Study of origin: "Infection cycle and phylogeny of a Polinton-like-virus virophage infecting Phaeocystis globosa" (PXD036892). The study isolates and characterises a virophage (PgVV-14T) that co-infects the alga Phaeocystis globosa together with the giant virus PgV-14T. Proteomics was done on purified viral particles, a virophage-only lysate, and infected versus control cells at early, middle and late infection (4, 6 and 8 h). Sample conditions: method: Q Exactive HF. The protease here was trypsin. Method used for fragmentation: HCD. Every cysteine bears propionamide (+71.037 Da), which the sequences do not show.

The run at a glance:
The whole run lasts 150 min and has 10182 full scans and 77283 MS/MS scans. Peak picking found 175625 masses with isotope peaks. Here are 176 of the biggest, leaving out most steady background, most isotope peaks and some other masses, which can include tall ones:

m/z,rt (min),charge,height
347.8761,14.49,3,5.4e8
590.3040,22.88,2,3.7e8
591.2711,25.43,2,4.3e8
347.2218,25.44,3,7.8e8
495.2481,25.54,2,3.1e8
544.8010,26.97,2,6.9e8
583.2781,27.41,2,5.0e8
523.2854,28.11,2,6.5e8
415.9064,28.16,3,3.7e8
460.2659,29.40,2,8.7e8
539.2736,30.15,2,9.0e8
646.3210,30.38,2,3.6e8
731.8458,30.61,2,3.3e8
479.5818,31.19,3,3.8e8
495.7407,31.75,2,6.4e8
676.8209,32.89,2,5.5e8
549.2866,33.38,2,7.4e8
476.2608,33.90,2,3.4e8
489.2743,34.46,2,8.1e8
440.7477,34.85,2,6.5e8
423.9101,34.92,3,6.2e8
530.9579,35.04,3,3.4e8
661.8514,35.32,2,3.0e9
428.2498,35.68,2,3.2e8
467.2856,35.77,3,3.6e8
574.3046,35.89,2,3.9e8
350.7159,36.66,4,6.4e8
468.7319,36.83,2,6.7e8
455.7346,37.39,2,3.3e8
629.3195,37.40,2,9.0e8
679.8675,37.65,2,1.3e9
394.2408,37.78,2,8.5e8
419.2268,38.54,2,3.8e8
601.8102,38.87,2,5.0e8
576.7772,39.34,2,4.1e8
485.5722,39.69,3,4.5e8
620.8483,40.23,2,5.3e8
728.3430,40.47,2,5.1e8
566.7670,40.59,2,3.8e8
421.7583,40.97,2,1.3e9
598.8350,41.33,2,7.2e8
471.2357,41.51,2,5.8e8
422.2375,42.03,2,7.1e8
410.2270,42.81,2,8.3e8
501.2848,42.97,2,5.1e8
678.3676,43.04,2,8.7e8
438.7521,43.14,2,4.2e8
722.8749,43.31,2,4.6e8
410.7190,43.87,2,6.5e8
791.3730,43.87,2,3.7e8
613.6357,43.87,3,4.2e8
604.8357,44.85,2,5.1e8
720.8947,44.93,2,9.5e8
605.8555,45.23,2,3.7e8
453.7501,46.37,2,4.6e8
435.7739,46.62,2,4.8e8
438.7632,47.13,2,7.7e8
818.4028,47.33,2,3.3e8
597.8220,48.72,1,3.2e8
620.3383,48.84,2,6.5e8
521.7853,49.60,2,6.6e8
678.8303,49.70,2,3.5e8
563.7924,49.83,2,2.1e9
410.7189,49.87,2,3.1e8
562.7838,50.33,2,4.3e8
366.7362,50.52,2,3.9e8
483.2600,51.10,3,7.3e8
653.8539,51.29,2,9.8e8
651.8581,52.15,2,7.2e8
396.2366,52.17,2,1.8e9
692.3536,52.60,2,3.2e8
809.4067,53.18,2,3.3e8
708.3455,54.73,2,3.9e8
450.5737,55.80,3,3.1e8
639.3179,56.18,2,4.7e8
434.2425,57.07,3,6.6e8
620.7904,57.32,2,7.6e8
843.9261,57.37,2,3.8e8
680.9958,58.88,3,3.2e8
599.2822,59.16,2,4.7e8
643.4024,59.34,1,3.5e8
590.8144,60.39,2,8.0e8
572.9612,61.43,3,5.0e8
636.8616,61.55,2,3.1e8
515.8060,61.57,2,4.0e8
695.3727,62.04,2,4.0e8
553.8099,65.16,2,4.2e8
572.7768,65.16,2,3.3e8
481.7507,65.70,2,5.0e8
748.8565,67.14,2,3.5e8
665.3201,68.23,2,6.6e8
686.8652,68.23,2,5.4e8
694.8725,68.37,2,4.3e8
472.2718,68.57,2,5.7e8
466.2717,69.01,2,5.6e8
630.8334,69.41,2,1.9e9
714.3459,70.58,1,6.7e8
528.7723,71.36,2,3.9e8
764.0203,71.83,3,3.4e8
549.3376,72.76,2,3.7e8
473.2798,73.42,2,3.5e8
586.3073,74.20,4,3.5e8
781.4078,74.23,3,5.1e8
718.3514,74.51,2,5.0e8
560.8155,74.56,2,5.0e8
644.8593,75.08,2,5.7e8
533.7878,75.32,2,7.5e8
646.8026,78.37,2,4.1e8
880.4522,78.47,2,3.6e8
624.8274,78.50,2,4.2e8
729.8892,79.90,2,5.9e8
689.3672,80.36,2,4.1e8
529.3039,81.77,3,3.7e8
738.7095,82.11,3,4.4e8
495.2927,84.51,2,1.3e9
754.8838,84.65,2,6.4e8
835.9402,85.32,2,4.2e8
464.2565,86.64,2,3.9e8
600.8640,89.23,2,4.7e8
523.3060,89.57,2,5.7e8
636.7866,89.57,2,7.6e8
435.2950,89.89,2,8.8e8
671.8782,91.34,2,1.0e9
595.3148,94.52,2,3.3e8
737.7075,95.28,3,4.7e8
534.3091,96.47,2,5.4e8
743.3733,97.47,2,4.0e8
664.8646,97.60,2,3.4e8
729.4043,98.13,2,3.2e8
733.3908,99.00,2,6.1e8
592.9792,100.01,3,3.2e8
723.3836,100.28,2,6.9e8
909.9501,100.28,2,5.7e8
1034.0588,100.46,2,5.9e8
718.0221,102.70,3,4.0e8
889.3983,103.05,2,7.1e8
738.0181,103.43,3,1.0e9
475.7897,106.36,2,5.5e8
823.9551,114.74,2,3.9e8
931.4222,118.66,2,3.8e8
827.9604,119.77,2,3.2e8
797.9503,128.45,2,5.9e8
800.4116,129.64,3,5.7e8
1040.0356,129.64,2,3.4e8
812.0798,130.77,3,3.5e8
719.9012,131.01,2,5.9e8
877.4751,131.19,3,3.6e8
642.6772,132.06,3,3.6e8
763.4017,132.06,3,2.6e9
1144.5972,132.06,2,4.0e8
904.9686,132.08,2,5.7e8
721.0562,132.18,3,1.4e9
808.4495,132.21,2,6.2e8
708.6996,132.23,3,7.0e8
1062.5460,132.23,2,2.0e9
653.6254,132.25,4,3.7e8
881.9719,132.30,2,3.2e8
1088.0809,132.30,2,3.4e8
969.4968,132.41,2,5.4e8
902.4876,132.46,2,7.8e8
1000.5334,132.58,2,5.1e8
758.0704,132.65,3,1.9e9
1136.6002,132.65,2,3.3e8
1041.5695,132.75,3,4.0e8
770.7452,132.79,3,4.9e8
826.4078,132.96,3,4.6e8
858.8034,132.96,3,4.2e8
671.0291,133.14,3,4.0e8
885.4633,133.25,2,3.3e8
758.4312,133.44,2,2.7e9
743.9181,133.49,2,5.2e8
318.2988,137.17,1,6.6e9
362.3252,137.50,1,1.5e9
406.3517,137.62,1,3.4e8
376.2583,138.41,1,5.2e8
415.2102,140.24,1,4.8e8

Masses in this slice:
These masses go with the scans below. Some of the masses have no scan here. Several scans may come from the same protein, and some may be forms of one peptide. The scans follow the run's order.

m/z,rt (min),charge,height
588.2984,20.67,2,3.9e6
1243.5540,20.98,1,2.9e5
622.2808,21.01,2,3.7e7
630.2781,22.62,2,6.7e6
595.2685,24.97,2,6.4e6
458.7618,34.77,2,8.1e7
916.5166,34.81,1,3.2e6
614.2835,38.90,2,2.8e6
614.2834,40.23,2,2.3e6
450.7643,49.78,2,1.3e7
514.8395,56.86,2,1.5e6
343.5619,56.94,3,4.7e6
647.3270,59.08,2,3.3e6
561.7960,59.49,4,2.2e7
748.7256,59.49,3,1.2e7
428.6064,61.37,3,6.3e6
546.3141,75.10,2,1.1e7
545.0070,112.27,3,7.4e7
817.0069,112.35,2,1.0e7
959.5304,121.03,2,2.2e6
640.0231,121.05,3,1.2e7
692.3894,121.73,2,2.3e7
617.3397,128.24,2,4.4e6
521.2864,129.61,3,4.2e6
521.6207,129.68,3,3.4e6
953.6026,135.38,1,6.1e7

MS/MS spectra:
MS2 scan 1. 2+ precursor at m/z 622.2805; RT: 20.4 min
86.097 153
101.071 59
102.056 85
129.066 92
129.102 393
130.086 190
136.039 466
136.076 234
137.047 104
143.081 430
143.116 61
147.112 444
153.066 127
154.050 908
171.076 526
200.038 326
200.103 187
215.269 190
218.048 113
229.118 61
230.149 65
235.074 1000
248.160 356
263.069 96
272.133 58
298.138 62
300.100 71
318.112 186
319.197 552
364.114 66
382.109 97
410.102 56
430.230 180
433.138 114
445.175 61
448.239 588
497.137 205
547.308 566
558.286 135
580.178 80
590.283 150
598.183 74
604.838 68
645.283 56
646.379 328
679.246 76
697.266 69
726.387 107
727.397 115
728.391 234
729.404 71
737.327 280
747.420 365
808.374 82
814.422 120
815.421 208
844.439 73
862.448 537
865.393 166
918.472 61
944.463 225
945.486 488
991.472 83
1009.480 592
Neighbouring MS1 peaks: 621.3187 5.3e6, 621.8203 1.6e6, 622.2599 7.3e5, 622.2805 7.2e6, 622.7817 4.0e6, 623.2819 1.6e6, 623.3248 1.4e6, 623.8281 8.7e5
Suggested sequence: SM[+15.9949]M[+15.9949]DTVVEATK
Certainty: high
Source protein: Phosphoglycerate kinase (PANT1444_LOCUS7628, A0A7S0HER1, Phaeocystis antarctica)
Explained peaks: y1 147.112 | y2 248.160 | y3 319.197 | y4 448.239 | y5 547.308 | y6 646.379 | y7 747.420 | y8 862.448 | y9 1009.480 | b2 235.074 | b3 382.109 | b4 497.137 | b5 598.183 | y1-H2O 129.102 | y1-NH3 130.086 | y2-H2O 230.149 | y4-H2O 430.230 | y7-H2O 729.404 | y8-H2O 844.439 | y9-CH4SO 945.486 | y9-H2O 991.472 | b2-CH4SO 171.076 | b3-CH4SO 318.112 | b4-CH4SO 433.138 | b5-H2O 580.178 | b6-H2O 679.246 | precursor-CH4SO 2+ 590.283 | internal VE 229.118 | internal M[+15.9949]D 263.069 | internal M[+15.9949]DT 364.114 | internal M[+15.9949]M[+15.9949]D 410.102 | immonium E 102.056

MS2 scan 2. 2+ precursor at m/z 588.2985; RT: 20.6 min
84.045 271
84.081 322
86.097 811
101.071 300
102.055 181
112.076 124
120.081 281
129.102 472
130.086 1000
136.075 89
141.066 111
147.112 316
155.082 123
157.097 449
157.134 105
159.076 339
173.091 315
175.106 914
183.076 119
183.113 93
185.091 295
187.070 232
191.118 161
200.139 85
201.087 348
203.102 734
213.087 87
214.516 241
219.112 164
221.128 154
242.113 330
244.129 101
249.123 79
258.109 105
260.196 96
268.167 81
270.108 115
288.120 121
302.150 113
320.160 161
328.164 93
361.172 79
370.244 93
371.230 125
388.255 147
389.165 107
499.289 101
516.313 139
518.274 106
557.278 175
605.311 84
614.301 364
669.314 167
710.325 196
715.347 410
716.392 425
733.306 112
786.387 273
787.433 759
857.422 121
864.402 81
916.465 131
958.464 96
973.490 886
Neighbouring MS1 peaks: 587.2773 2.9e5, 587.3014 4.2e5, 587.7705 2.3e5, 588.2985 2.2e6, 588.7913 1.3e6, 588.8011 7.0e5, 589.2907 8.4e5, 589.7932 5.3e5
Suggested sequence: TTGEAEAQQLK
Certainty: high
Source protein: Uncharacterized protein (PANT1444_LOCUS14306, A0A7S0HUG2, Phaeocystis antarctica)
Explained peaks: y1 147.112 | y2 260.196 | y3 388.255 | y4 516.313 | y6 716.392 | y7 787.433 | y8 916.465 | y9 973.490 | b2 203.102 | b4 389.165 | y1-H2O 129.102 | y1-NH3 130.086 | y3-H2O 370.244 | y3-NH3 371.230 | y4-NH3 499.289 | b2-H2O 185.091 | b3-H2O 242.113 | a2 175.106 | a4 361.172 | internal TG-H2O 141.066 | internal TG 159.076 | internal EA-CO 173.091 | internal EA-H2O 183.076 | internal GE 187.070 | internal EA 201.087 | internal GEA 258.109 | internal TGE-H2O 270.108 | internal TGE 288.120 | immonium E-H2O 84.045 | immonium K-NH3 84.081 | immonium L/I 86.097 | immonium Q 101.071 | immonium E 102.055

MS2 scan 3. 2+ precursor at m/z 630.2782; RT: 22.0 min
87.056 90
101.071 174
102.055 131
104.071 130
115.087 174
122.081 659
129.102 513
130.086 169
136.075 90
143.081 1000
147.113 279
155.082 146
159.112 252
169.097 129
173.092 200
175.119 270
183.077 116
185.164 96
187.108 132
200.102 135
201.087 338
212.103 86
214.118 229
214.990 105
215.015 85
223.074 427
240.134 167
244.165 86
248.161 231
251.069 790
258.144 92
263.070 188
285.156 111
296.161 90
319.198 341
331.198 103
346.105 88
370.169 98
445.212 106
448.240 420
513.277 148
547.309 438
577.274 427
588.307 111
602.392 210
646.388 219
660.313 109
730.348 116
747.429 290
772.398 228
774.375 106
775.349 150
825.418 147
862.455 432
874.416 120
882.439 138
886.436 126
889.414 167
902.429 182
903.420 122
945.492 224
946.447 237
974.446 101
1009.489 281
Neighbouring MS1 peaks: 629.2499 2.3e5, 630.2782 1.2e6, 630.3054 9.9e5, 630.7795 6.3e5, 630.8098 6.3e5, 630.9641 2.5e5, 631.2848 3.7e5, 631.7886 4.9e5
Against scan 1, the neutral mass is about 16.00 Da heavier. Shared peaks include scan 1's y1, y2, y3, y4, y5, y7, y8 and y9. Shifted by that mass: scan 1's b2 to 251.069.
Suggested sequence: SM[+31.9898]M[+15.9949]DTVVEATK
Certainty: fairly high
Source protein: Phosphoglycerate kinase (PANT1444_LOCUS7628, A0A7S0HER1, Phaeocystis antarctica)
Explained peaks: y1 147.113 | y2 248.161 | y3 319.198 | y4 448.240 | y5 547.309 | y7 747.429 | y8 862.455 | y9 1009.489 | b2 251.069 | y1-H2O 129.102 | y1-NH3 130.086 | y9-CH4SO 945.492 | a2 223.074 | immonium E 102.055

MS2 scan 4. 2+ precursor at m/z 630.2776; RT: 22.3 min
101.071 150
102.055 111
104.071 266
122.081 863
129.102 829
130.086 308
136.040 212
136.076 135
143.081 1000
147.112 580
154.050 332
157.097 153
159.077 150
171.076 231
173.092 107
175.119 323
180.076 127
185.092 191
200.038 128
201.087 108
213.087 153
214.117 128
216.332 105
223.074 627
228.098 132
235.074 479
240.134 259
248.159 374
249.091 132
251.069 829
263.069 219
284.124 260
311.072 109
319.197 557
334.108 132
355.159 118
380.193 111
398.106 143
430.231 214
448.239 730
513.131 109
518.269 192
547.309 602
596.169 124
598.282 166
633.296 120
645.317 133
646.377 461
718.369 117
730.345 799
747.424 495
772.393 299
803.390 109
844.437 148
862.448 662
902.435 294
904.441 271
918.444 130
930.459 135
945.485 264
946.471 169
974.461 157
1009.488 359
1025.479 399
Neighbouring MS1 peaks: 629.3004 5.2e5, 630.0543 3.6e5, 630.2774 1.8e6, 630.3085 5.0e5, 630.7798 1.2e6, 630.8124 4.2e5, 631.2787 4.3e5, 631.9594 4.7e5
Same precursor as scan 3 and at about the same time. Shared peaks include that scan's y1, y2, y3, y4, y5, y7, y8 and y9.
Suggested sequence: SM[+31.9898]M[+15.9949]DTVVEATK
Certainty: fairly high
Source protein: Phosphoglycerate kinase (PANT1444_LOCUS7628, A0A7S0HER1, Phaeocystis antarctica)
Explained peaks: y1 147.112 | y2 248.159 | y3 319.197 | y4 448.239 | y5 547.309 | y6 646.377 | y7 747.424 | y8 862.448 | y9 1009.488 | b2 251.069 | b3 398.106 | b4 513.131 | y1-H2O 129.102 | y1-NH3 130.086 | y4-H2O 430.231 | y8-H2O 844.437 | y9-CH4SO 945.485 | b3-CH4SO 334.108 | b5-H2O 596.169 | a2 223.074 | precursor-CH4SO 2+ 598.282 | immonium E 102.055

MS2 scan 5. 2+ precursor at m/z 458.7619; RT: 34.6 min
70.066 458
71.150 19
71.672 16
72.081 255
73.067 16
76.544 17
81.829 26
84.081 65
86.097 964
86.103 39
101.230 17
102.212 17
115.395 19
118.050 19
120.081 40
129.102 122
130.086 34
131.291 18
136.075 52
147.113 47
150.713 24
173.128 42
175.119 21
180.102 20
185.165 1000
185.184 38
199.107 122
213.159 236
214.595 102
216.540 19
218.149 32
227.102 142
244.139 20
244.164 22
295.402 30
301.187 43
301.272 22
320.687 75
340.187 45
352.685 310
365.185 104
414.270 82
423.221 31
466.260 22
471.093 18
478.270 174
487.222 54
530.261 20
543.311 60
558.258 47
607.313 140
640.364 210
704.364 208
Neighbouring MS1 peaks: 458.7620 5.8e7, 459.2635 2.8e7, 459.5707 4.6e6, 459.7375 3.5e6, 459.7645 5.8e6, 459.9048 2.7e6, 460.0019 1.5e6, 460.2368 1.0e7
Suggested sequence: IVPEIM[+15.9949]AK
Certainty: high
Source protein: Phosphoglycerate kinase (PANT1444_LOCUS7628, A0A7S0HER1, Phaeocystis antarctica)
Explained peaks: y1 147.113 | y2 218.149 | y3 365.185 | y4 478.270 | y5 607.313 | y6 704.364 | y6 2+ 352.685 | b2 213.159 | y1-H2O 129.102 | y1-NH3 130.086 | y3-CH4SO 301.187 | y4-CH4SO 414.270 | y5-CH4SO 543.311 | y6-CH4SO 640.364 | y6-CH4SO 2+ 320.687 | a2 185.165 | internal PE-CO 199.107 | internal PE 227.102 | internal PEI 340.187 | internal PEIM[+15.9949] 487.222 | internal PEIM[+15.9949]A 558.258 | immonium P 70.066 | immonium V 72.081 | immonium K-NH3 84.081 | immonium L/I 86.097

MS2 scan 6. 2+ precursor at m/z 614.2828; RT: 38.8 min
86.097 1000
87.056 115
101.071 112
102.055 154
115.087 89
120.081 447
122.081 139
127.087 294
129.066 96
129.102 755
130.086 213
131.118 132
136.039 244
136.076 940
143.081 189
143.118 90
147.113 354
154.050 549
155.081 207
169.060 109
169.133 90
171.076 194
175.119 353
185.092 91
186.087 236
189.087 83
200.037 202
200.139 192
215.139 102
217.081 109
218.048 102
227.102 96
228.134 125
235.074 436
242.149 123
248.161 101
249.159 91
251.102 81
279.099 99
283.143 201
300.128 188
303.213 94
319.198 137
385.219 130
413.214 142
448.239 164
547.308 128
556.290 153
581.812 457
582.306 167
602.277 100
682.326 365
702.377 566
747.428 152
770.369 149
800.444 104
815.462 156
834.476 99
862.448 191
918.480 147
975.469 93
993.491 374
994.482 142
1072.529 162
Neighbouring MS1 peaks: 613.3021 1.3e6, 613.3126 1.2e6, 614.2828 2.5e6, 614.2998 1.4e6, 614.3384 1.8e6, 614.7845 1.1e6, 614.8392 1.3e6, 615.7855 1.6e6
Relative to scan 1, this peptide measures about 16.00 Da lighter. The peaks in common include that scan's b2, y1, y2, y3, y4, y5, y7 and y8. Moved by the same mass: scan 1's y9 to 993.491.
Suggested sequence: SM[+15.9949]MDTVVEATK
Certainty: high
Source protein: Phosphoglycerate kinase (PANT1444_LOCUS7628, A0A7S0HER1, Phaeocystis antarctica)
Explained peaks: y1 147.113 | y2 248.161 | y3 319.198 | y4 448.239 | y5 547.308 | y7 747.428 | y8 862.448 | y9 993.491 | b2 235.074 | y1-H2O 129.102 | y1-NH3 130.086 | b2-CH4SO 171.076 | immonium E 102.055

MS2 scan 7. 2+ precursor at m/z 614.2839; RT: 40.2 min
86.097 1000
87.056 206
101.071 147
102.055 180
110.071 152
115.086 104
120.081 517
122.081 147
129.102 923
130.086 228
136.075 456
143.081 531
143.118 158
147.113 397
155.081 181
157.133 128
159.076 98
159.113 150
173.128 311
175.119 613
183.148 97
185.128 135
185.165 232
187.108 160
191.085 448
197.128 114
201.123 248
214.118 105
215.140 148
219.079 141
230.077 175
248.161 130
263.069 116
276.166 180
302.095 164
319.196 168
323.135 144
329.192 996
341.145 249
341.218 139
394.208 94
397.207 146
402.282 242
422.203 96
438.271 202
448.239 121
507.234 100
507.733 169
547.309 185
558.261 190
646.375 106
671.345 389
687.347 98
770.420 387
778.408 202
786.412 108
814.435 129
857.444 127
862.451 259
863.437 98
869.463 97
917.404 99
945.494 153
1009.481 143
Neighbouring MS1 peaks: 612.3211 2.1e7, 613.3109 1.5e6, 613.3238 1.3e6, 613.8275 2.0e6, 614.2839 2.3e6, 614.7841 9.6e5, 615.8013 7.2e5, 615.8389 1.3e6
Same precursor as scan 6. A modification may sit on another residue here, which would move the fragments between the two sites. Recurring here: that scan's y1, y2, y3, y4, y5 and y8.
Suggested sequence: SMM[+15.9949]DTVVEATK
Certainty: high
Source protein: Phosphoglycerate kinase (PANT1444_LOCUS7628, A0A7S0HER1, Phaeocystis antarctica)
Explained peaks: y1 147.113 | y2 248.161 | y3 319.196 | y4 448.239 | y5 547.309 | y6 646.375 | y8 862.451 | y9 1009.481 | b2 219.079 | y1-H2O 129.102 | y1-NH3 130.086 | a2 191.085 | immonium E 102.055

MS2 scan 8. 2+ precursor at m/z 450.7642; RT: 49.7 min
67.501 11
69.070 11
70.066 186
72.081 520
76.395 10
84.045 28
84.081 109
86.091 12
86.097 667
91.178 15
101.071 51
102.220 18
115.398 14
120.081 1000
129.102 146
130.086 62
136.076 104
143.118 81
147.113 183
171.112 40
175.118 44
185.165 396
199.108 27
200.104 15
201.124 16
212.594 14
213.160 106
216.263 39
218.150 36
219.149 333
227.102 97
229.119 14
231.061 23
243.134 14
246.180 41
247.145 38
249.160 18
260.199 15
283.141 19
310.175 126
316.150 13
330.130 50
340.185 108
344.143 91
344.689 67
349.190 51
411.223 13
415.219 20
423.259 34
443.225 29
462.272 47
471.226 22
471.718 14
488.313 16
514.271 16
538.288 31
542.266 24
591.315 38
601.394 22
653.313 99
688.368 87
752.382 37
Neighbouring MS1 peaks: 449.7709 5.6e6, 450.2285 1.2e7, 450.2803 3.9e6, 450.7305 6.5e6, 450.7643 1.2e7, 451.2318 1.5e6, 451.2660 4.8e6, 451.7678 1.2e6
Against scan 5, this peptide measures about 16.00 Da lighter. Shared peaks include scan 5's b2, y1 and y2. Moved by the same mass, divided by the ion's charge: that scan's y3 to 349.190, y4 to 462.272, y5 to 591.315, y6 to 688.368, y6 2+ to 344.689.
Suggested sequence: IVPEIMAK
Certainty: high
Source protein: Phosphoglycerate kinase (PANT1444_LOCUS7628, A0A7S0HER1, Phaeocystis antarctica)
Explained peaks: y1 147.113 | y2 218.150 | y3 349.190 | y4 462.272 | y5 591.315 | y6 688.368 | y6 2+ 344.689 | b2 213.160 | y1-H2O 129.102 | y1-NH3 130.086 | y2-NH3 201.124 | a2 185.165 | internal PE-CO 199.108 | internal PE 227.102 | internal EI 243.134 | internal PEI 340.185 | internal PEIM 471.226 | internal PEIMA 542.266 | immonium P 70.066 | immonium V 72.081 | immonium E-H2O 84.045 | immonium K-NH3 84.081 | immonium L/I 86.097
Likely interfering peptide: FVDDLYK, charge 2, m/z 450.23; its peaks: b2 247.145 | y2 310.175 | y3 423.259 | y4 538.288 | y5 653.313 | y6 752.382

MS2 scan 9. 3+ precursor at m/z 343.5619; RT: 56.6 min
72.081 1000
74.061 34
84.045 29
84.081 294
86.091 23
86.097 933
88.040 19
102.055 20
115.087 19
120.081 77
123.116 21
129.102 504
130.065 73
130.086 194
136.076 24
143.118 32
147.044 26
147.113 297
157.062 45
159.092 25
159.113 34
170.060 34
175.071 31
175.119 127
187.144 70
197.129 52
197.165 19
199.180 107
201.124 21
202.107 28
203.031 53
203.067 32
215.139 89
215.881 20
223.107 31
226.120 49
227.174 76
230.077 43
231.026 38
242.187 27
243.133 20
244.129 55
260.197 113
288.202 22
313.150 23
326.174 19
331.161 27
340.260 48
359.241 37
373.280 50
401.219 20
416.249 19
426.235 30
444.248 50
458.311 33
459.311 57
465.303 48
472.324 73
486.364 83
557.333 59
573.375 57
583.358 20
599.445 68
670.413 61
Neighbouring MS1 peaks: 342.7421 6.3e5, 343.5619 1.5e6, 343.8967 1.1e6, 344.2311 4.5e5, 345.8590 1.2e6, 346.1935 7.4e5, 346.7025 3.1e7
Suggested sequence: VSDKILLIK
Certainty: high
Source protein: Phosphoglycerate kinase (PANT1444_LOCUS7628, A0A7S0HER1, Phaeocystis antarctica)
Explained peaks: y1 147.113 | y1 2+ 74.061 | y2 260.197 | y3 373.280 | y3 2+ 187.144 | y4 486.364 | y5 599.445 | y8 2+ 465.303 | y1-H2O 129.102 | y1-NH3 130.086 | y2-H2O 242.187 | a2 159.113 | internal SD-CO 175.071 | internal IL-CO 199.180 | internal SD 203.067 | internal IL 227.174 | internal DK 244.129 | internal SDK-H2O 313.150 | internal SDK 331.161 | internal ILL 340.260 | internal SDKI 444.248 | immonium V 72.081 | immonium K-NH3 84.081 | immonium L/I 86.097 | immonium D 88.040

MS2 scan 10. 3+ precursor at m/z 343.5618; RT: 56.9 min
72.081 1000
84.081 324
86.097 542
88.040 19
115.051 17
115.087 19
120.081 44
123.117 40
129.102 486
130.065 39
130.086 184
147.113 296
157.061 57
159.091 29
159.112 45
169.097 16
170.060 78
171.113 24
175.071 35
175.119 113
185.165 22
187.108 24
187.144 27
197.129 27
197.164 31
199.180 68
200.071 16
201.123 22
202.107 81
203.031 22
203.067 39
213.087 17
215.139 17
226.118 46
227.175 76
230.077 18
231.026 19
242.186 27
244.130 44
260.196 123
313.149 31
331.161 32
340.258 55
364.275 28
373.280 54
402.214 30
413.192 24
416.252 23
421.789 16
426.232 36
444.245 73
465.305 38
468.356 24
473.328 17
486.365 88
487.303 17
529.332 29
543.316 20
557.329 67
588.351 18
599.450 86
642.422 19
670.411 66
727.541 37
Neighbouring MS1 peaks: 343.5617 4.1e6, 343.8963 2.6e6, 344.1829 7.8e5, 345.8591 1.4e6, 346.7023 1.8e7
Same precursor as scan 9 and at about the same time. Recurring here: that scan's y1, y2, y3, y3 2+, y4, y5 and y8 2+.
Suggested sequence: VSDKILLIK
Certainty: high
Source protein: Phosphoglycerate kinase (PANT1444_LOCUS7628, A0A7S0HER1, Phaeocystis antarctica)
Explained peaks: y1 147.113 | y2 260.196 | y3 373.280 | y3 2+ 187.144 | y4 486.365 | y5 599.450 | y6 727.541 | y6 2+ 364.275 | y7 2+ 421.789 | y8 2+ 465.305 | b2 187.108 | b5 543.316 | y1-H2O 129.102 | y1-NH3 130.086 | y2-H2O 242.186 | y4-H2O 468.356 | b2-H2O 169.097 | a2 159.112 | internal SD-CO 175.071 | internal IL-CO 199.180 | internal SD 203.067 | internal IL 227.175 | internal DK 244.130 | internal SDK-H2O 313.149 | internal SDK 331.161 | internal ILL 340.258 | internal SDKI 444.245 | immonium V 72.081 | immonium K-NH3 84.081 | immonium L/I 86.097 | immonium D 88.040

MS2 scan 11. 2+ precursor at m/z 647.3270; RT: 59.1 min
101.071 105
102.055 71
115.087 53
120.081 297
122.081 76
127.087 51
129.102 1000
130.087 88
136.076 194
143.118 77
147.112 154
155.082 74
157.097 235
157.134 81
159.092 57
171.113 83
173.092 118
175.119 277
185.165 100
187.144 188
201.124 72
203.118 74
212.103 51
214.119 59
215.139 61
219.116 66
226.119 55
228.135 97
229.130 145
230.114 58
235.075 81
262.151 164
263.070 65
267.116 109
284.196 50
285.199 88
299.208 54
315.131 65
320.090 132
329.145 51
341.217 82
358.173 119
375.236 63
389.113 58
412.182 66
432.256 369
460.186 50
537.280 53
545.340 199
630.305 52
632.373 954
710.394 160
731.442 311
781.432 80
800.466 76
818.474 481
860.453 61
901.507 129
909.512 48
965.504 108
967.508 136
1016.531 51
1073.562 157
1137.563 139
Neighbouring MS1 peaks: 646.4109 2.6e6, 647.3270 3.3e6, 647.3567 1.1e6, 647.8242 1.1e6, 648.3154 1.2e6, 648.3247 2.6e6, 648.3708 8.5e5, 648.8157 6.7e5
Suggested sequence: GVGDM[+15.9949]SVSLGLSR
Certainty: high
Source protein: UBC core domain-containing protein (PANT1444_LOCUS11090, A0A7S0ENE2, Phaeocystis antarctica)
Explained peaks: y1 175.119 | y2 262.151 | y3 375.236 | y4 432.256 | y5 545.340 | y6 632.373 | y7 731.442 | y8 818.474 | y9 965.504 | y11 1137.563 | b2 157.097 | b3 214.119 | b4 329.145 | y8-H2O 800.466 | y9-CH4SO 901.507 | y10-CH4SO 1016.531 | y11-CH4SO 1073.562 | b5-CH4SO 412.182 | a2 129.102 | internal LG-CO 143.118 | internal LG 171.113 | internal SL 201.124 | internal M[+15.9949]S 235.075 | internal DM[+15.9949] 263.070 | internal LGL 284.196 | internal GDM[+15.9949] 320.090

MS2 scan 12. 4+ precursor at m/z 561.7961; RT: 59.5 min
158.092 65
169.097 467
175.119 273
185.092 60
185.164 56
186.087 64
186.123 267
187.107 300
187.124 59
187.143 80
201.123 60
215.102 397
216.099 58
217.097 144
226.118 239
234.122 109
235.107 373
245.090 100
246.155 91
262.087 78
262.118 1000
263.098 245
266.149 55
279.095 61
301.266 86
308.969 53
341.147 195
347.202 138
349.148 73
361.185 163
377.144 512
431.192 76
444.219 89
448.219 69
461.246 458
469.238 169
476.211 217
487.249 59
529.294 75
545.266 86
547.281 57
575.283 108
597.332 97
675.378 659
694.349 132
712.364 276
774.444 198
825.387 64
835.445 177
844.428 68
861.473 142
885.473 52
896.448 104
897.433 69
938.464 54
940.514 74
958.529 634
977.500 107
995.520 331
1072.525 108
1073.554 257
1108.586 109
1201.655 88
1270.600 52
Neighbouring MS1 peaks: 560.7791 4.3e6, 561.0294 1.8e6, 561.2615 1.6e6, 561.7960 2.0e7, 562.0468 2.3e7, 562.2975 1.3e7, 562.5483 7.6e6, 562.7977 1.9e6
Suggested sequence: VDFNVPQDKKDPSVITNTAR
Certainty: high
Source protein: Phosphoglycerate kinase (PANT1444_LOCUS7628, A0A7S0HER1, Phaeocystis antarctica)
Explained peaks: y1 175.119 | y2 246.155 | y3 347.202 | y4 461.246 | y6 675.378 | y7 774.444 | y8 861.473 | y9 958.529 | y10 1073.554 | y11 1201.655 | y15 2+ 835.445 | b2 215.102 | b4 476.211 | b5 575.283 | y1-NH3 158.092 | y4-NH3 444.219 | y5-NH3 545.266 | y9-H2O 940.514 | a2 187.107 | a4 448.219 | internal PQD 341.147 | internal FNV 361.185 | internal DFN 377.144 | internal PQDK 469.238 | internal DKKD 487.249 | internal PQDKK 597.332 | internal PQDKKD 712.364

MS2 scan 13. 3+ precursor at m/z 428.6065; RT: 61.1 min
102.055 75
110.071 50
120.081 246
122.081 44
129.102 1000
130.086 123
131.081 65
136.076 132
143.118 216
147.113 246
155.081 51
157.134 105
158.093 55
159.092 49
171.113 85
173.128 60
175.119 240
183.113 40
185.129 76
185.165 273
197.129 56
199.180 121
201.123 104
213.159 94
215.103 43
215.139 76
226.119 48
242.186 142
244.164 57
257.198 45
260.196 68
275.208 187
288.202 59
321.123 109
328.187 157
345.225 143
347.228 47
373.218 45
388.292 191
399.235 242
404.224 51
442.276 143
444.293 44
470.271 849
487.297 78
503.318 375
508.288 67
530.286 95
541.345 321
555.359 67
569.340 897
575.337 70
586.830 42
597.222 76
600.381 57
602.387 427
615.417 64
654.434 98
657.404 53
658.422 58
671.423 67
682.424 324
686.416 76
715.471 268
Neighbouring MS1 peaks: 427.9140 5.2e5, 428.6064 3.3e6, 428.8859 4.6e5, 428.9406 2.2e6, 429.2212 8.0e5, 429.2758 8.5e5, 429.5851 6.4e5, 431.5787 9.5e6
Suggested sequence: RLEAVLVDLKK
Certainty: high
Source protein: UBC core domain-containing protein (PANT1444_LOCUS11090, A0A7S0ENE2, Phaeocystis antarctica)
Explained peaks: y1 147.113 | y2 275.208 | y3 388.292 | y4 503.318 | y5 602.387 | y6 715.471 | b3 399.235 | b4 470.271 | b5 569.340 | b6 682.424 | y1-H2O 129.102 | y1-NH3 130.086 | y2-H2O 257.198 | a4 442.276 | a5 541.345 | a6 654.434 | internal AV-CO 143.118 | internal AV 171.113 | internal VL-CO 185.165 | internal VL 213.159 | internal VD 215.103 | internal LK 242.186 | internal LVD 328.187 | immonium E 102.055

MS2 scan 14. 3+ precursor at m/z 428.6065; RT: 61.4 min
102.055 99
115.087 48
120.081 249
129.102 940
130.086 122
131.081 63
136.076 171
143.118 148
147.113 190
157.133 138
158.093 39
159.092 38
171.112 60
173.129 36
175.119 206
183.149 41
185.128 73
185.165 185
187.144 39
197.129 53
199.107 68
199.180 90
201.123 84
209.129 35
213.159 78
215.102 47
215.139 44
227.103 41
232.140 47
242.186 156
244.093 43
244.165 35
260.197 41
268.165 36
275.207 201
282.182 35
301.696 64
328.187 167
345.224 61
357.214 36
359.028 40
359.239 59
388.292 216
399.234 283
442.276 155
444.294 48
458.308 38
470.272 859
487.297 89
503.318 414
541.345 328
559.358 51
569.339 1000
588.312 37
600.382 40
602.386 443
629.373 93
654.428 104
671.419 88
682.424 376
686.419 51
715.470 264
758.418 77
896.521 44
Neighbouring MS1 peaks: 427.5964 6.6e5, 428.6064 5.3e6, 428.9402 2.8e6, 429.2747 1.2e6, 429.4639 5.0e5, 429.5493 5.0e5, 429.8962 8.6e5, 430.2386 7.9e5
The same precursor as scan 13 and at about the same time. Shared peaks include scan 13's b5, b6, y1, y2, y3, y4, y5 and y6.
Suggested sequence: RLEAVLVDLKK
Certainty: high
Source protein: UBC core domain-containing protein (PANT1444_LOCUS11090, A0A7S0ENE2, Phaeocystis antarctica)
Explained peaks: y1 147.113 | y2 275.207 | y3 388.292 | y4 503.318 | y5 602.386 | y5 2+ 301.696 | y6 715.470 | b3 399.234 | b4 470.272 | b5 569.339 | b6 682.424 | b8 896.521 | y1-H2O 129.102 | y1-NH3 130.086 | a4 442.276 | a5 541.345 | a6 654.428 | internal AV-CO 143.118 | internal AV 171.112 | internal VL-CO 185.165 | internal VL 213.159 | internal VD 215.102 | internal LK 242.186 | internal LVD 328.187 | internal DLK 357.214 | immonium E 102.055

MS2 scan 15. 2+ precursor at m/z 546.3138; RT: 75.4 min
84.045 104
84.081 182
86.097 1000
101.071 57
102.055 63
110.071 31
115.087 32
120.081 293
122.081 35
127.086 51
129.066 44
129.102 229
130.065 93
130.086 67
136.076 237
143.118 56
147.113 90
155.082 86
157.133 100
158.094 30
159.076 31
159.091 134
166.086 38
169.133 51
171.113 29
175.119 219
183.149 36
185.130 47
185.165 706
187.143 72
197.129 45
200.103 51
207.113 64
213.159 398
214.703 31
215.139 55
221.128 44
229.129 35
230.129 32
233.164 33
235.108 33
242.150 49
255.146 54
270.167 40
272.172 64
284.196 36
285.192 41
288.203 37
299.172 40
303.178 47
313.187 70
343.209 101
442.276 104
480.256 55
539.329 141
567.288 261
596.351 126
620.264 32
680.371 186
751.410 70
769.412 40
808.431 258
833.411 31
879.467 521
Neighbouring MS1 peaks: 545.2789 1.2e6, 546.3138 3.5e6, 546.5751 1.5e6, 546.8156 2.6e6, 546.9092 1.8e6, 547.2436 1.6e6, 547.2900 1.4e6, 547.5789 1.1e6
Suggested sequence: VLAGAISSFAR
Certainty: high
Source protein: Uncharacterized protein (PANT1444_LOCUS14306, A0A7S0HUG2, Phaeocystis antarctica)
Explained peaks: y1 175.119 | y4 480.256 | y5 567.288 | y6 680.371 | y7 751.410 | y8 808.431 | y9 879.467 | b2 213.159 | b3 284.196 | y1-NH3 158.094 | y2-NH3 229.129 | a2 185.165 | internal AG-CO 101.071 | internal AG 129.066 | internal LA-CO 157.133 | internal LA 185.130 | internal AGA 200.103 | internal SF-CO 207.113 | internal SF 235.108 | internal LAG 242.150 | internal LAGA 313.187 | immonium L/I 86.097 | immonium F 120.081

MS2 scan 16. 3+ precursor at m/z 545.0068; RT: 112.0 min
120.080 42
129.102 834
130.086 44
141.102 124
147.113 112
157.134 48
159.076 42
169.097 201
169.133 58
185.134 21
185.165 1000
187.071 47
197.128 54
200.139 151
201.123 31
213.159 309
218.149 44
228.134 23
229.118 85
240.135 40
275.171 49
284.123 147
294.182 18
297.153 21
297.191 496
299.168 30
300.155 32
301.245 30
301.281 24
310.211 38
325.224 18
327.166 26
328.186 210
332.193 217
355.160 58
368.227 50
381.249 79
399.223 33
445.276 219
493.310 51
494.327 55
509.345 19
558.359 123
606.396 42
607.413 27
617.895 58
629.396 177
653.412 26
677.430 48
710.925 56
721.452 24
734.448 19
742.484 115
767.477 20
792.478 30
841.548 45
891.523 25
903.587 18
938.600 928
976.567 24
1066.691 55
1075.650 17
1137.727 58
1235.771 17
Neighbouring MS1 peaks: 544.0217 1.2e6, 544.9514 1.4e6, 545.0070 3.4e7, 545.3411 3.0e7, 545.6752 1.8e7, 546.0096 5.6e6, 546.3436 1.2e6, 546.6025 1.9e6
Suggested sequence: VLDAPAKPVLAILGGAK
Certainty: high
Source protein: Phosphoglycerate kinase (PANT1444_LOCUS7628, A0A7S0HER1, Phaeocystis antarctica)
Explained peaks: y1 147.113 | y2 218.149 | y3 275.171 | y4 332.193 | y5 445.276 | y6 558.359 | y7 629.396 | y8 742.484 | y9 841.548 | y10 938.600 | y11 1066.691 | y12 1137.727 | y13 2+ 617.895 | y14 2+ 653.412 | y15 2+ 710.925 | b2 213.159 | b3 328.186 | b4 399.223 | b9 891.523 | b11 1075.650 | y1-H2O 129.102 | y1-NH3 130.086 | y2-H2O 200.139 | y2-NH3 201.123 | a2 185.165 | internal AP-CO 141.102 | internal DA-CO 159.076 | internal AP 169.097 | internal PV-CO 169.133 | internal DA 187.071 | internal PV 197.128 | internal LGG 228.134 | internal LD 229.118 | internal APA 240.135 | internal DAP 284.123 | internal PAK 297.191 | internal LGGA 299.168 | internal LDA 300.155 | internal PVL 310.211 | internal KPV 325.224 | internal DAPA 355.160 | internal APAK 368.227 | internal PVLA 381.249 | internal PAKPV 493.310 | internal PAKPVL 606.396 | internal PVLAIL 607.413

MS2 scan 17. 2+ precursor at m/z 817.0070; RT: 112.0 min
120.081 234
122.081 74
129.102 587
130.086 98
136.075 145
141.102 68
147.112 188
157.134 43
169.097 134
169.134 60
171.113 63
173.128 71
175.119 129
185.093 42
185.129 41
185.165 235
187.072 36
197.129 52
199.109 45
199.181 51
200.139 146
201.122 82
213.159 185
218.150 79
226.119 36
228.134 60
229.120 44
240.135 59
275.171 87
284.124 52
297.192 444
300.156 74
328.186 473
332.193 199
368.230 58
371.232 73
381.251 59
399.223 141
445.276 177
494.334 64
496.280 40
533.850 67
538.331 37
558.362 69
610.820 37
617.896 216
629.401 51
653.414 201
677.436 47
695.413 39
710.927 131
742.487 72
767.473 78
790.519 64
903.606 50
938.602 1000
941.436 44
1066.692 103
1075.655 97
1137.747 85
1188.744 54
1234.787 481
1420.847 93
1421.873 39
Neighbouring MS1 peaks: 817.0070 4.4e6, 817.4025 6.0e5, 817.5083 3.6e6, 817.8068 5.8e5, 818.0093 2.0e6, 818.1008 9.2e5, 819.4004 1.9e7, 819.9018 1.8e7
Same neutral mass as scan 16, in a different charge state and at about the same time. The peaks in common include scan 16's y7, y8, y10, y11, y12, y13 2+, y14 2+ and y15 2+.
Suggested sequence: VLDAPAKPVLAILGGAK
Certainty: high
Source protein: Phosphoglycerate kinase (PANT1444_LOCUS7628, A0A7S0HER1, Phaeocystis antarctica)
Explained peaks: y1 147.112 | y2 218.150 | y3 275.171 | y4 332.193 | y5 445.276 | y6 558.362 | y7 629.401 | y8 742.487 | y10 938.602 | y11 1066.692 | y11 2+ 533.850 | y12 1137.747 | y13 1234.787 | y13 2+ 617.896 | y14 2+ 653.414 | y15 1420.847 | y15 2+ 710.927 | y16 2+ 767.473 | b2 213.159 | b3 328.186 | b4 399.223 | b5 496.280 | b7 695.413 | b11 1075.655 | b11 2+ 538.331 | b12 1188.744 | y1-H2O 129.102 | y1-NH3 130.086 | y2-H2O 200.139 | y2-NH3 201.122 | a2 185.165 | internal AP-CO 141.102 | internal LA-CO 157.134 | internal AP 169.097 | internal PV-CO 169.134 | internal LG 171.113 | internal LA 185.129 | internal DA 187.072 | internal PV 197.129 | internal LGG 228.134 | internal LD 229.120 | internal APA 240.135 | internal DAP 284.124 | internal PAK 297.192 | internal LDA 300.156 | internal APAK 368.230 | internal PVLA 381.251 | internal PVLAI 494.334

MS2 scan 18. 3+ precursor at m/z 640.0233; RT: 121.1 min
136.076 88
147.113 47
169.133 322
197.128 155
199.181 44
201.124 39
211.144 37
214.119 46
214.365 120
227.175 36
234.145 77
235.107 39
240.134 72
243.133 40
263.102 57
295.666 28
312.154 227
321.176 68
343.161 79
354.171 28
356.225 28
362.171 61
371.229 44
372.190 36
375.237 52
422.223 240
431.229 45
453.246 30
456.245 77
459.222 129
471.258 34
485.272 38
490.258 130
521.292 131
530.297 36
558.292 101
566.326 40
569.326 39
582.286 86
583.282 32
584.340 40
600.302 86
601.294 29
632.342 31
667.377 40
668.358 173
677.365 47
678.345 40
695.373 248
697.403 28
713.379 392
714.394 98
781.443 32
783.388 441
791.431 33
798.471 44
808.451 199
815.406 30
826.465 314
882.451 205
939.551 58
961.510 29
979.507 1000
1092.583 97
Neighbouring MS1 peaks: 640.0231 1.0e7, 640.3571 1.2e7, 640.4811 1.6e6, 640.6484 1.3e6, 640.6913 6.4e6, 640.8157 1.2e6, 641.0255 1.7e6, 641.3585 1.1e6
Suggested sequence: EKNVEIILPVDFVTSSK
Certainty: high
Source protein: Phosphoglycerate kinase (PANT1444_LOCUS7628, A0A7S0HER1, Phaeocystis antarctica)
Explained peaks: y1 147.113 | y2 234.145 | y3 321.176 | y4 422.223 | y5 521.292 | y6 668.358 | y7 783.388 | y8 882.451 | y9 979.507 | y9 2+ 490.258 | y10 1092.583 | b3 372.190 | b4 471.258 | b5 600.302 | b6 713.379 | b7 826.465 | b8 939.551 | b2-H2O 240.134 | b3-H2O 354.171 | b4-H2O 453.246 | b5-H2O 582.286 | b6-H2O 695.373 | b7-H2O 808.451 | a7 798.471 | internal PV-CO 169.133 | internal PV 197.128 | internal II-CO 199.181 | internal VT 201.124 | internal LP 211.144 | internal NV 214.119 | internal II 227.175 | internal DF-CO 235.107 | internal EI 243.133 | internal DF 263.102 | internal PVD 312.154 | internal NVE 343.161 | internal VDF 362.171 | internal NVEI 456.245 | internal PVDF 459.222 | internal PVDFV 558.292

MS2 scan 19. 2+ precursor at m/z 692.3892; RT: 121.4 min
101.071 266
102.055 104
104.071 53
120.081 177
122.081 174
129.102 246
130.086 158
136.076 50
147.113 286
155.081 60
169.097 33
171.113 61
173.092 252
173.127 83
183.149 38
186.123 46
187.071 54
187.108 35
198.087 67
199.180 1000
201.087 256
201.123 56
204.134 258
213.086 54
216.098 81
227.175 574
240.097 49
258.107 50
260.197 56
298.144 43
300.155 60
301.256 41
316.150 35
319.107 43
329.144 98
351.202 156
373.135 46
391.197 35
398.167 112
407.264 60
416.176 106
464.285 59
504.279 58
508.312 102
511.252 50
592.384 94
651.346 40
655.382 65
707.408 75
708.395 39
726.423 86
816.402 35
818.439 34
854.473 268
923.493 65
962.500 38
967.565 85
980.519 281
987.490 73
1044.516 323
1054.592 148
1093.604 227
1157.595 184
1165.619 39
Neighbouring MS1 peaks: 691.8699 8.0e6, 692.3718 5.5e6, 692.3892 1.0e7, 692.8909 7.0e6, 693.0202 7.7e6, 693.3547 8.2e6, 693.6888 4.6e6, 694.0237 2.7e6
Suggested sequence: IIIGGGM[+15.9949]AFTFLK
Certainty: high
Source protein: Phosphoglycerate kinase (PANT1444_LOCUS7628, A0A7S0HER1, Phaeocystis antarctica)
Explained peaks: y1 147.113 | y2 260.197 | y3 407.264 | y4 508.312 | y5 655.382 | y6 726.423 | y9 987.490 | y10 1044.516 | y11 1157.595 | b2 227.175 | y1-H2O 129.102 | y1-NH3 130.086 | y6-H2O 708.395 | y9-CH4SO 923.493 | y10-CH4SO 980.519 | y11-CH4SO 1093.604 | a2 199.180 | internal GGGM[+15.9949] 319.107 | immonium F 120.081

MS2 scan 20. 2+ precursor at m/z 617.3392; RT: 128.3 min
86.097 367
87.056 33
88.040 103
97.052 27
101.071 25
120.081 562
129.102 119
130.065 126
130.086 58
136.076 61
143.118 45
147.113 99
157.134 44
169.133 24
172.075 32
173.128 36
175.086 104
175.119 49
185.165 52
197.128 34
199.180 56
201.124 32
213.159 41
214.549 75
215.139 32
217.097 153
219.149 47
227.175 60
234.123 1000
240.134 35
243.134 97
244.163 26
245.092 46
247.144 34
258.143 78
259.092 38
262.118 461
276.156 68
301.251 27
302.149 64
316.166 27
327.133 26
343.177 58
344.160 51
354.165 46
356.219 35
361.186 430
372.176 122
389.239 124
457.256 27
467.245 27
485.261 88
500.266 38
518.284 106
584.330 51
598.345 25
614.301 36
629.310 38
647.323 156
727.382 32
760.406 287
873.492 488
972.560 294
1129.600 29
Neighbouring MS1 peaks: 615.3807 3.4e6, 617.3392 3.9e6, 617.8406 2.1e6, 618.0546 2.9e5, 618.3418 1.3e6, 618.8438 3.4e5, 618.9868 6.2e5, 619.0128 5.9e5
Suggested sequence: NFVLLEELEK
Certainty: high
Source protein: UBC core domain-containing protein (PANT1444_LOCUS11090, A0A7S0ENE2, Phaeocystis antarctica)
Explained peaks: y1 147.113 | y2 276.156 | y3 389.239 | y4 518.284 | y5 647.323 | y6 760.406 | y7 873.492 | y8 972.560 | b2 262.118 | b3 361.186 | y1-H2O 129.102 | y1-NH3 130.086 | y2-H2O 258.143 | y4-H2O 500.266 | y5-H2O 629.310 | b2-NH3 245.092 | b3-H2O 343.177 | b3-NH3 344.160 | a1 87.056 | a2 234.123 | internal VL-CO 185.165 | internal LL-CO 199.180 | internal VL 213.159 | internal LE-CO 215.139 | internal FV-CO 219.149 | internal LL 227.175 | internal LE 243.134 | internal FV 247.144 | internal EE 259.092 | internal LEE-H2O 354.165 | internal LLE 356.219 | internal LEE 372.176 | internal LLEE 485.261 | immonium L/I 86.097 | immonium F 120.081

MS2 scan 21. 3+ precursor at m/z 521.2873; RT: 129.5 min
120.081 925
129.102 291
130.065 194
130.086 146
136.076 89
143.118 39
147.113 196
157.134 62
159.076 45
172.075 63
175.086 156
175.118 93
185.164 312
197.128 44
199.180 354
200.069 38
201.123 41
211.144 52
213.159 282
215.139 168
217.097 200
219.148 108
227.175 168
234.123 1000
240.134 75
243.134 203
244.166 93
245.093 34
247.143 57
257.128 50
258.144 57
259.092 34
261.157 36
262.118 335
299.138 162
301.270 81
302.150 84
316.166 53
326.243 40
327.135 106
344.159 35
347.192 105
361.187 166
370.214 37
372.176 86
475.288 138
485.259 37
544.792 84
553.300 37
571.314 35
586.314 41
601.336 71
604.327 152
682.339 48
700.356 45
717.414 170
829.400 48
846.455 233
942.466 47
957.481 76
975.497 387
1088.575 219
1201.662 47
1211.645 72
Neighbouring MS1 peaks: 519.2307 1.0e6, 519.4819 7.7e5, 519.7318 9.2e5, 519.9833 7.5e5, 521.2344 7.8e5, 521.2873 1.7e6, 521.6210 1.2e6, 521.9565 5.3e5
Against scan 20, this peptide measures about 328.18 Da heavier. Shared peaks include that scan's b2, b3 and y1. Shifted by that mass: scan 20's y2 to 604.327 (y5 here), y3 to 717.414 (y6 here), y4 to 846.455 (y7 here), y5 to 975.497 (y8 here), y6 to 1088.575 (y9 here).
Suggested sequence: NFVLLEELEKAEK
Certainty: high
Source protein: UBC core domain-containing protein (PANT1444_LOCUS11090, A0A7S0ENE2, Phaeocystis antarctica)
Explained peaks: y1 147.113 | y3 347.192 | y4 475.288 | y5 604.327 | y6 717.414 | y7 846.455 | y8 975.497 | y9 1088.575 | y9 2+ 544.792 | y10 1201.662 | y10 2+ 601.336 | b2 262.118 | b3 361.187 | y1-H2O 129.102 | y1-NH3 130.086 | y2-H2O 258.144 | y5-H2O 586.314 | y8-H2O 957.481 | b2-NH3 245.093 | b3-NH3 344.159 | a2 234.123 | internal VL-CO 185.164 | internal LL-CO 199.180 | internal VL 213.159 | internal LE-CO 215.139 | internal FV-CO 219.148 | internal LL 227.175 | internal LE 243.134 | internal FV 247.143 | internal EE 259.092 | internal VLL 326.243 | internal LEE 372.176 | internal LLEE 485.259 | immonium F 120.081

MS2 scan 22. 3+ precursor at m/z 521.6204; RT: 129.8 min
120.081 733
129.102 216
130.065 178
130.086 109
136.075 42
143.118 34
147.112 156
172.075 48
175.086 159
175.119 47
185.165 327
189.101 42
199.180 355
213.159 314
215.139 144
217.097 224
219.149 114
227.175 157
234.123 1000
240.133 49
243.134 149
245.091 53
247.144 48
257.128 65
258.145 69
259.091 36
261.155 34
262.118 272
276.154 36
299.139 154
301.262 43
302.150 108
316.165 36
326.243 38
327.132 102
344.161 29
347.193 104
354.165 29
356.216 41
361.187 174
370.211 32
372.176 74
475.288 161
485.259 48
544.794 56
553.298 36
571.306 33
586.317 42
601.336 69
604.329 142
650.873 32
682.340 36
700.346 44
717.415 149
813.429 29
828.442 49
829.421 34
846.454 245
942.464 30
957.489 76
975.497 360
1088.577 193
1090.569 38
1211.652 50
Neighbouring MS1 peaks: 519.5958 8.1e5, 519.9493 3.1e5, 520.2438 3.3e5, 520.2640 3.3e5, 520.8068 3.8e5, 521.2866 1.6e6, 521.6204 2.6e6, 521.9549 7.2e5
Suggested sequence: NFVLLEELEKAEK selected as M+1
Certainty: high
Source protein: UBC core domain-containing protein (PANT1444_LOCUS11090, A0A7S0ENE2, Phaeocystis antarctica)
Explained peaks: y1 147.112 | y2 276.154 | y3 347.193 | y4 475.288 | y5 604.329 | y6 717.415 | y7 846.454 | y8 975.497 | y9 1088.577 | y9 2+ 544.794 | y10 2+ 601.336 | y11 2+ 650.873 | b2 262.118 | b3 361.187 | y1-H2O 129.102 | y1-NH3 130.086 | y2-H2O 258.145 | y5-H2O 586.317 | y7-H2O 828.442 | y7-NH3 829.421 | y8-H2O 957.489 | b2-NH3 245.091 | b3-NH3 344.161 | a2 234.123 | internal VL-CO 185.165 | internal LL-CO 199.180 | internal VL 213.159 | internal LE-CO 215.139 | internal FV-CO 219.149 | internal LL 227.175 | internal LE 243.134 | internal FV 247.144 | internal EE 259.091 | internal VLL 326.243 | internal LEE-H2O 354.165 | internal LLE 356.216 | internal LEE 372.176 | internal LLEE 485.259 | immonium F 120.081

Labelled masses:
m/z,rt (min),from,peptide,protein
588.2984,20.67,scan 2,TTGEAEAQQLK,Uncharacterized protein (A0A7S0HUG2)
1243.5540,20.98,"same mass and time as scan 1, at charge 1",SM[+15.9949]M[+15.9949]DTVVEATK,Phosphoglycerate kinase (A0A7S0HER1)
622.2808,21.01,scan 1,SM[+15.9949]M[+15.9949]DTVVEATK,Phosphoglycerate kinase (A0A7S0HER1)
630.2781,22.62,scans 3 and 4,SM[+31.9898]M[+15.9949]DTVVEATK,Phosphoglycerate kinase (A0A7S0HER1)
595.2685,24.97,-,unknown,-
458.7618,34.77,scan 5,IVPEIM[+15.9949]AK,Phosphoglycerate kinase (A0A7S0HER1)
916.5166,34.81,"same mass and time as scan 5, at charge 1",IVPEIM[+15.9949]AK,Phosphoglycerate kinase (A0A7S0HER1)
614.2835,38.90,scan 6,SM[+15.9949]MDTVVEATK,Phosphoglycerate kinase (A0A7S0HER1)
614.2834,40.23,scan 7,SMM[+15.9949]DTVVEATK,Phosphoglycerate kinase (A0A7S0HER1)
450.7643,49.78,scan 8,IVPEIMAK,Phosphoglycerate kinase (A0A7S0HER1)
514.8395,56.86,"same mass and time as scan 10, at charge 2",VSDKILLIK,Phosphoglycerate kinase (A0A7S0HER1)
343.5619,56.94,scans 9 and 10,VSDKILLIK,Phosphoglycerate kinase (A0A7S0HER1)
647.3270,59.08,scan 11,GVGDM[+15.9949]SVSLGLSR,UBC core domain-containing protein (A0A7S0ENE2)
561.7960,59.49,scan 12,VDFNVPQDKKDPSVITNTAR,Phosphoglycerate kinase (A0A7S0HER1)
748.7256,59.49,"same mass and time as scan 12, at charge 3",VDFNVPQDKKDPSVITNTAR,Phosphoglycerate kinase (A0A7S0HER1)
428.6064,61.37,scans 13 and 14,RLEAVLVDLKK,UBC core domain-containing protein (A0A7S0ENE2)
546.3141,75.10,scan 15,VLAGAISSFAR,Uncharacterized protein (A0A7S0HUG2)
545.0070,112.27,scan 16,VLDAPAKPVLAILGGAK,Phosphoglycerate kinase (A0A7S0HER1)
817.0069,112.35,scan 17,VLDAPAKPVLAILGGAK,Phosphoglycerate kinase (A0A7S0HER1)
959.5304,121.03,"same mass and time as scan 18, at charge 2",EKNVEIILPVDFVTSSK,Phosphoglycerate kinase (A0A7S0HER1)
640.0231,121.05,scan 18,EKNVEIILPVDFVTSSK,Phosphoglycerate kinase (A0A7S0HER1)
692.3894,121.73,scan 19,IIIGGGM[+15.9949]AFTFLK,Phosphoglycerate kinase (A0A7S0HER1)
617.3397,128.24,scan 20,NFVLLEELEK,UBC core domain-containing protein (A0A7S0ENE2)
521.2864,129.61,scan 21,NFVLLEELEKAEK,UBC core domain-containing protein (A0A7S0ENE2)
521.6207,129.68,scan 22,NFVLLEELEKAEK selected as M+1,UBC core domain-containing protein (A0A7S0ENE2)
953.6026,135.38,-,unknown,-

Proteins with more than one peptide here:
- Scans 1, 3, 4, 5, 6, 7, 8, 9, 10, 12, 16, 17, 18 and 19: 7 peptides of Phosphoglycerate kinase (PANT1444_LOCUS7628, A0A7S0HER1, Phaeocystis antarctica). These scans cover residues 34-53, 213-238, 247-259, 278-285, 288-304 and 367-377 of its 430 residues.
- Scans 2 and 15: 2 peptides of Uncharacterized protein (PANT1444_LOCUS14306, A0A7S0HUG2, Phaeocystis antarctica). These scans cover residues 166-176 and 185-195 of its 195 residues.
- Scans 11, 13, 14, 20, 21 and 22: 4 peptides of UBC core domain-containing protein (PANT1444_LOCUS11090, A0A7S0ENE2, Phaeocystis antarctica). These scans cover residues 14-39 and 119-129 of its 149 residues.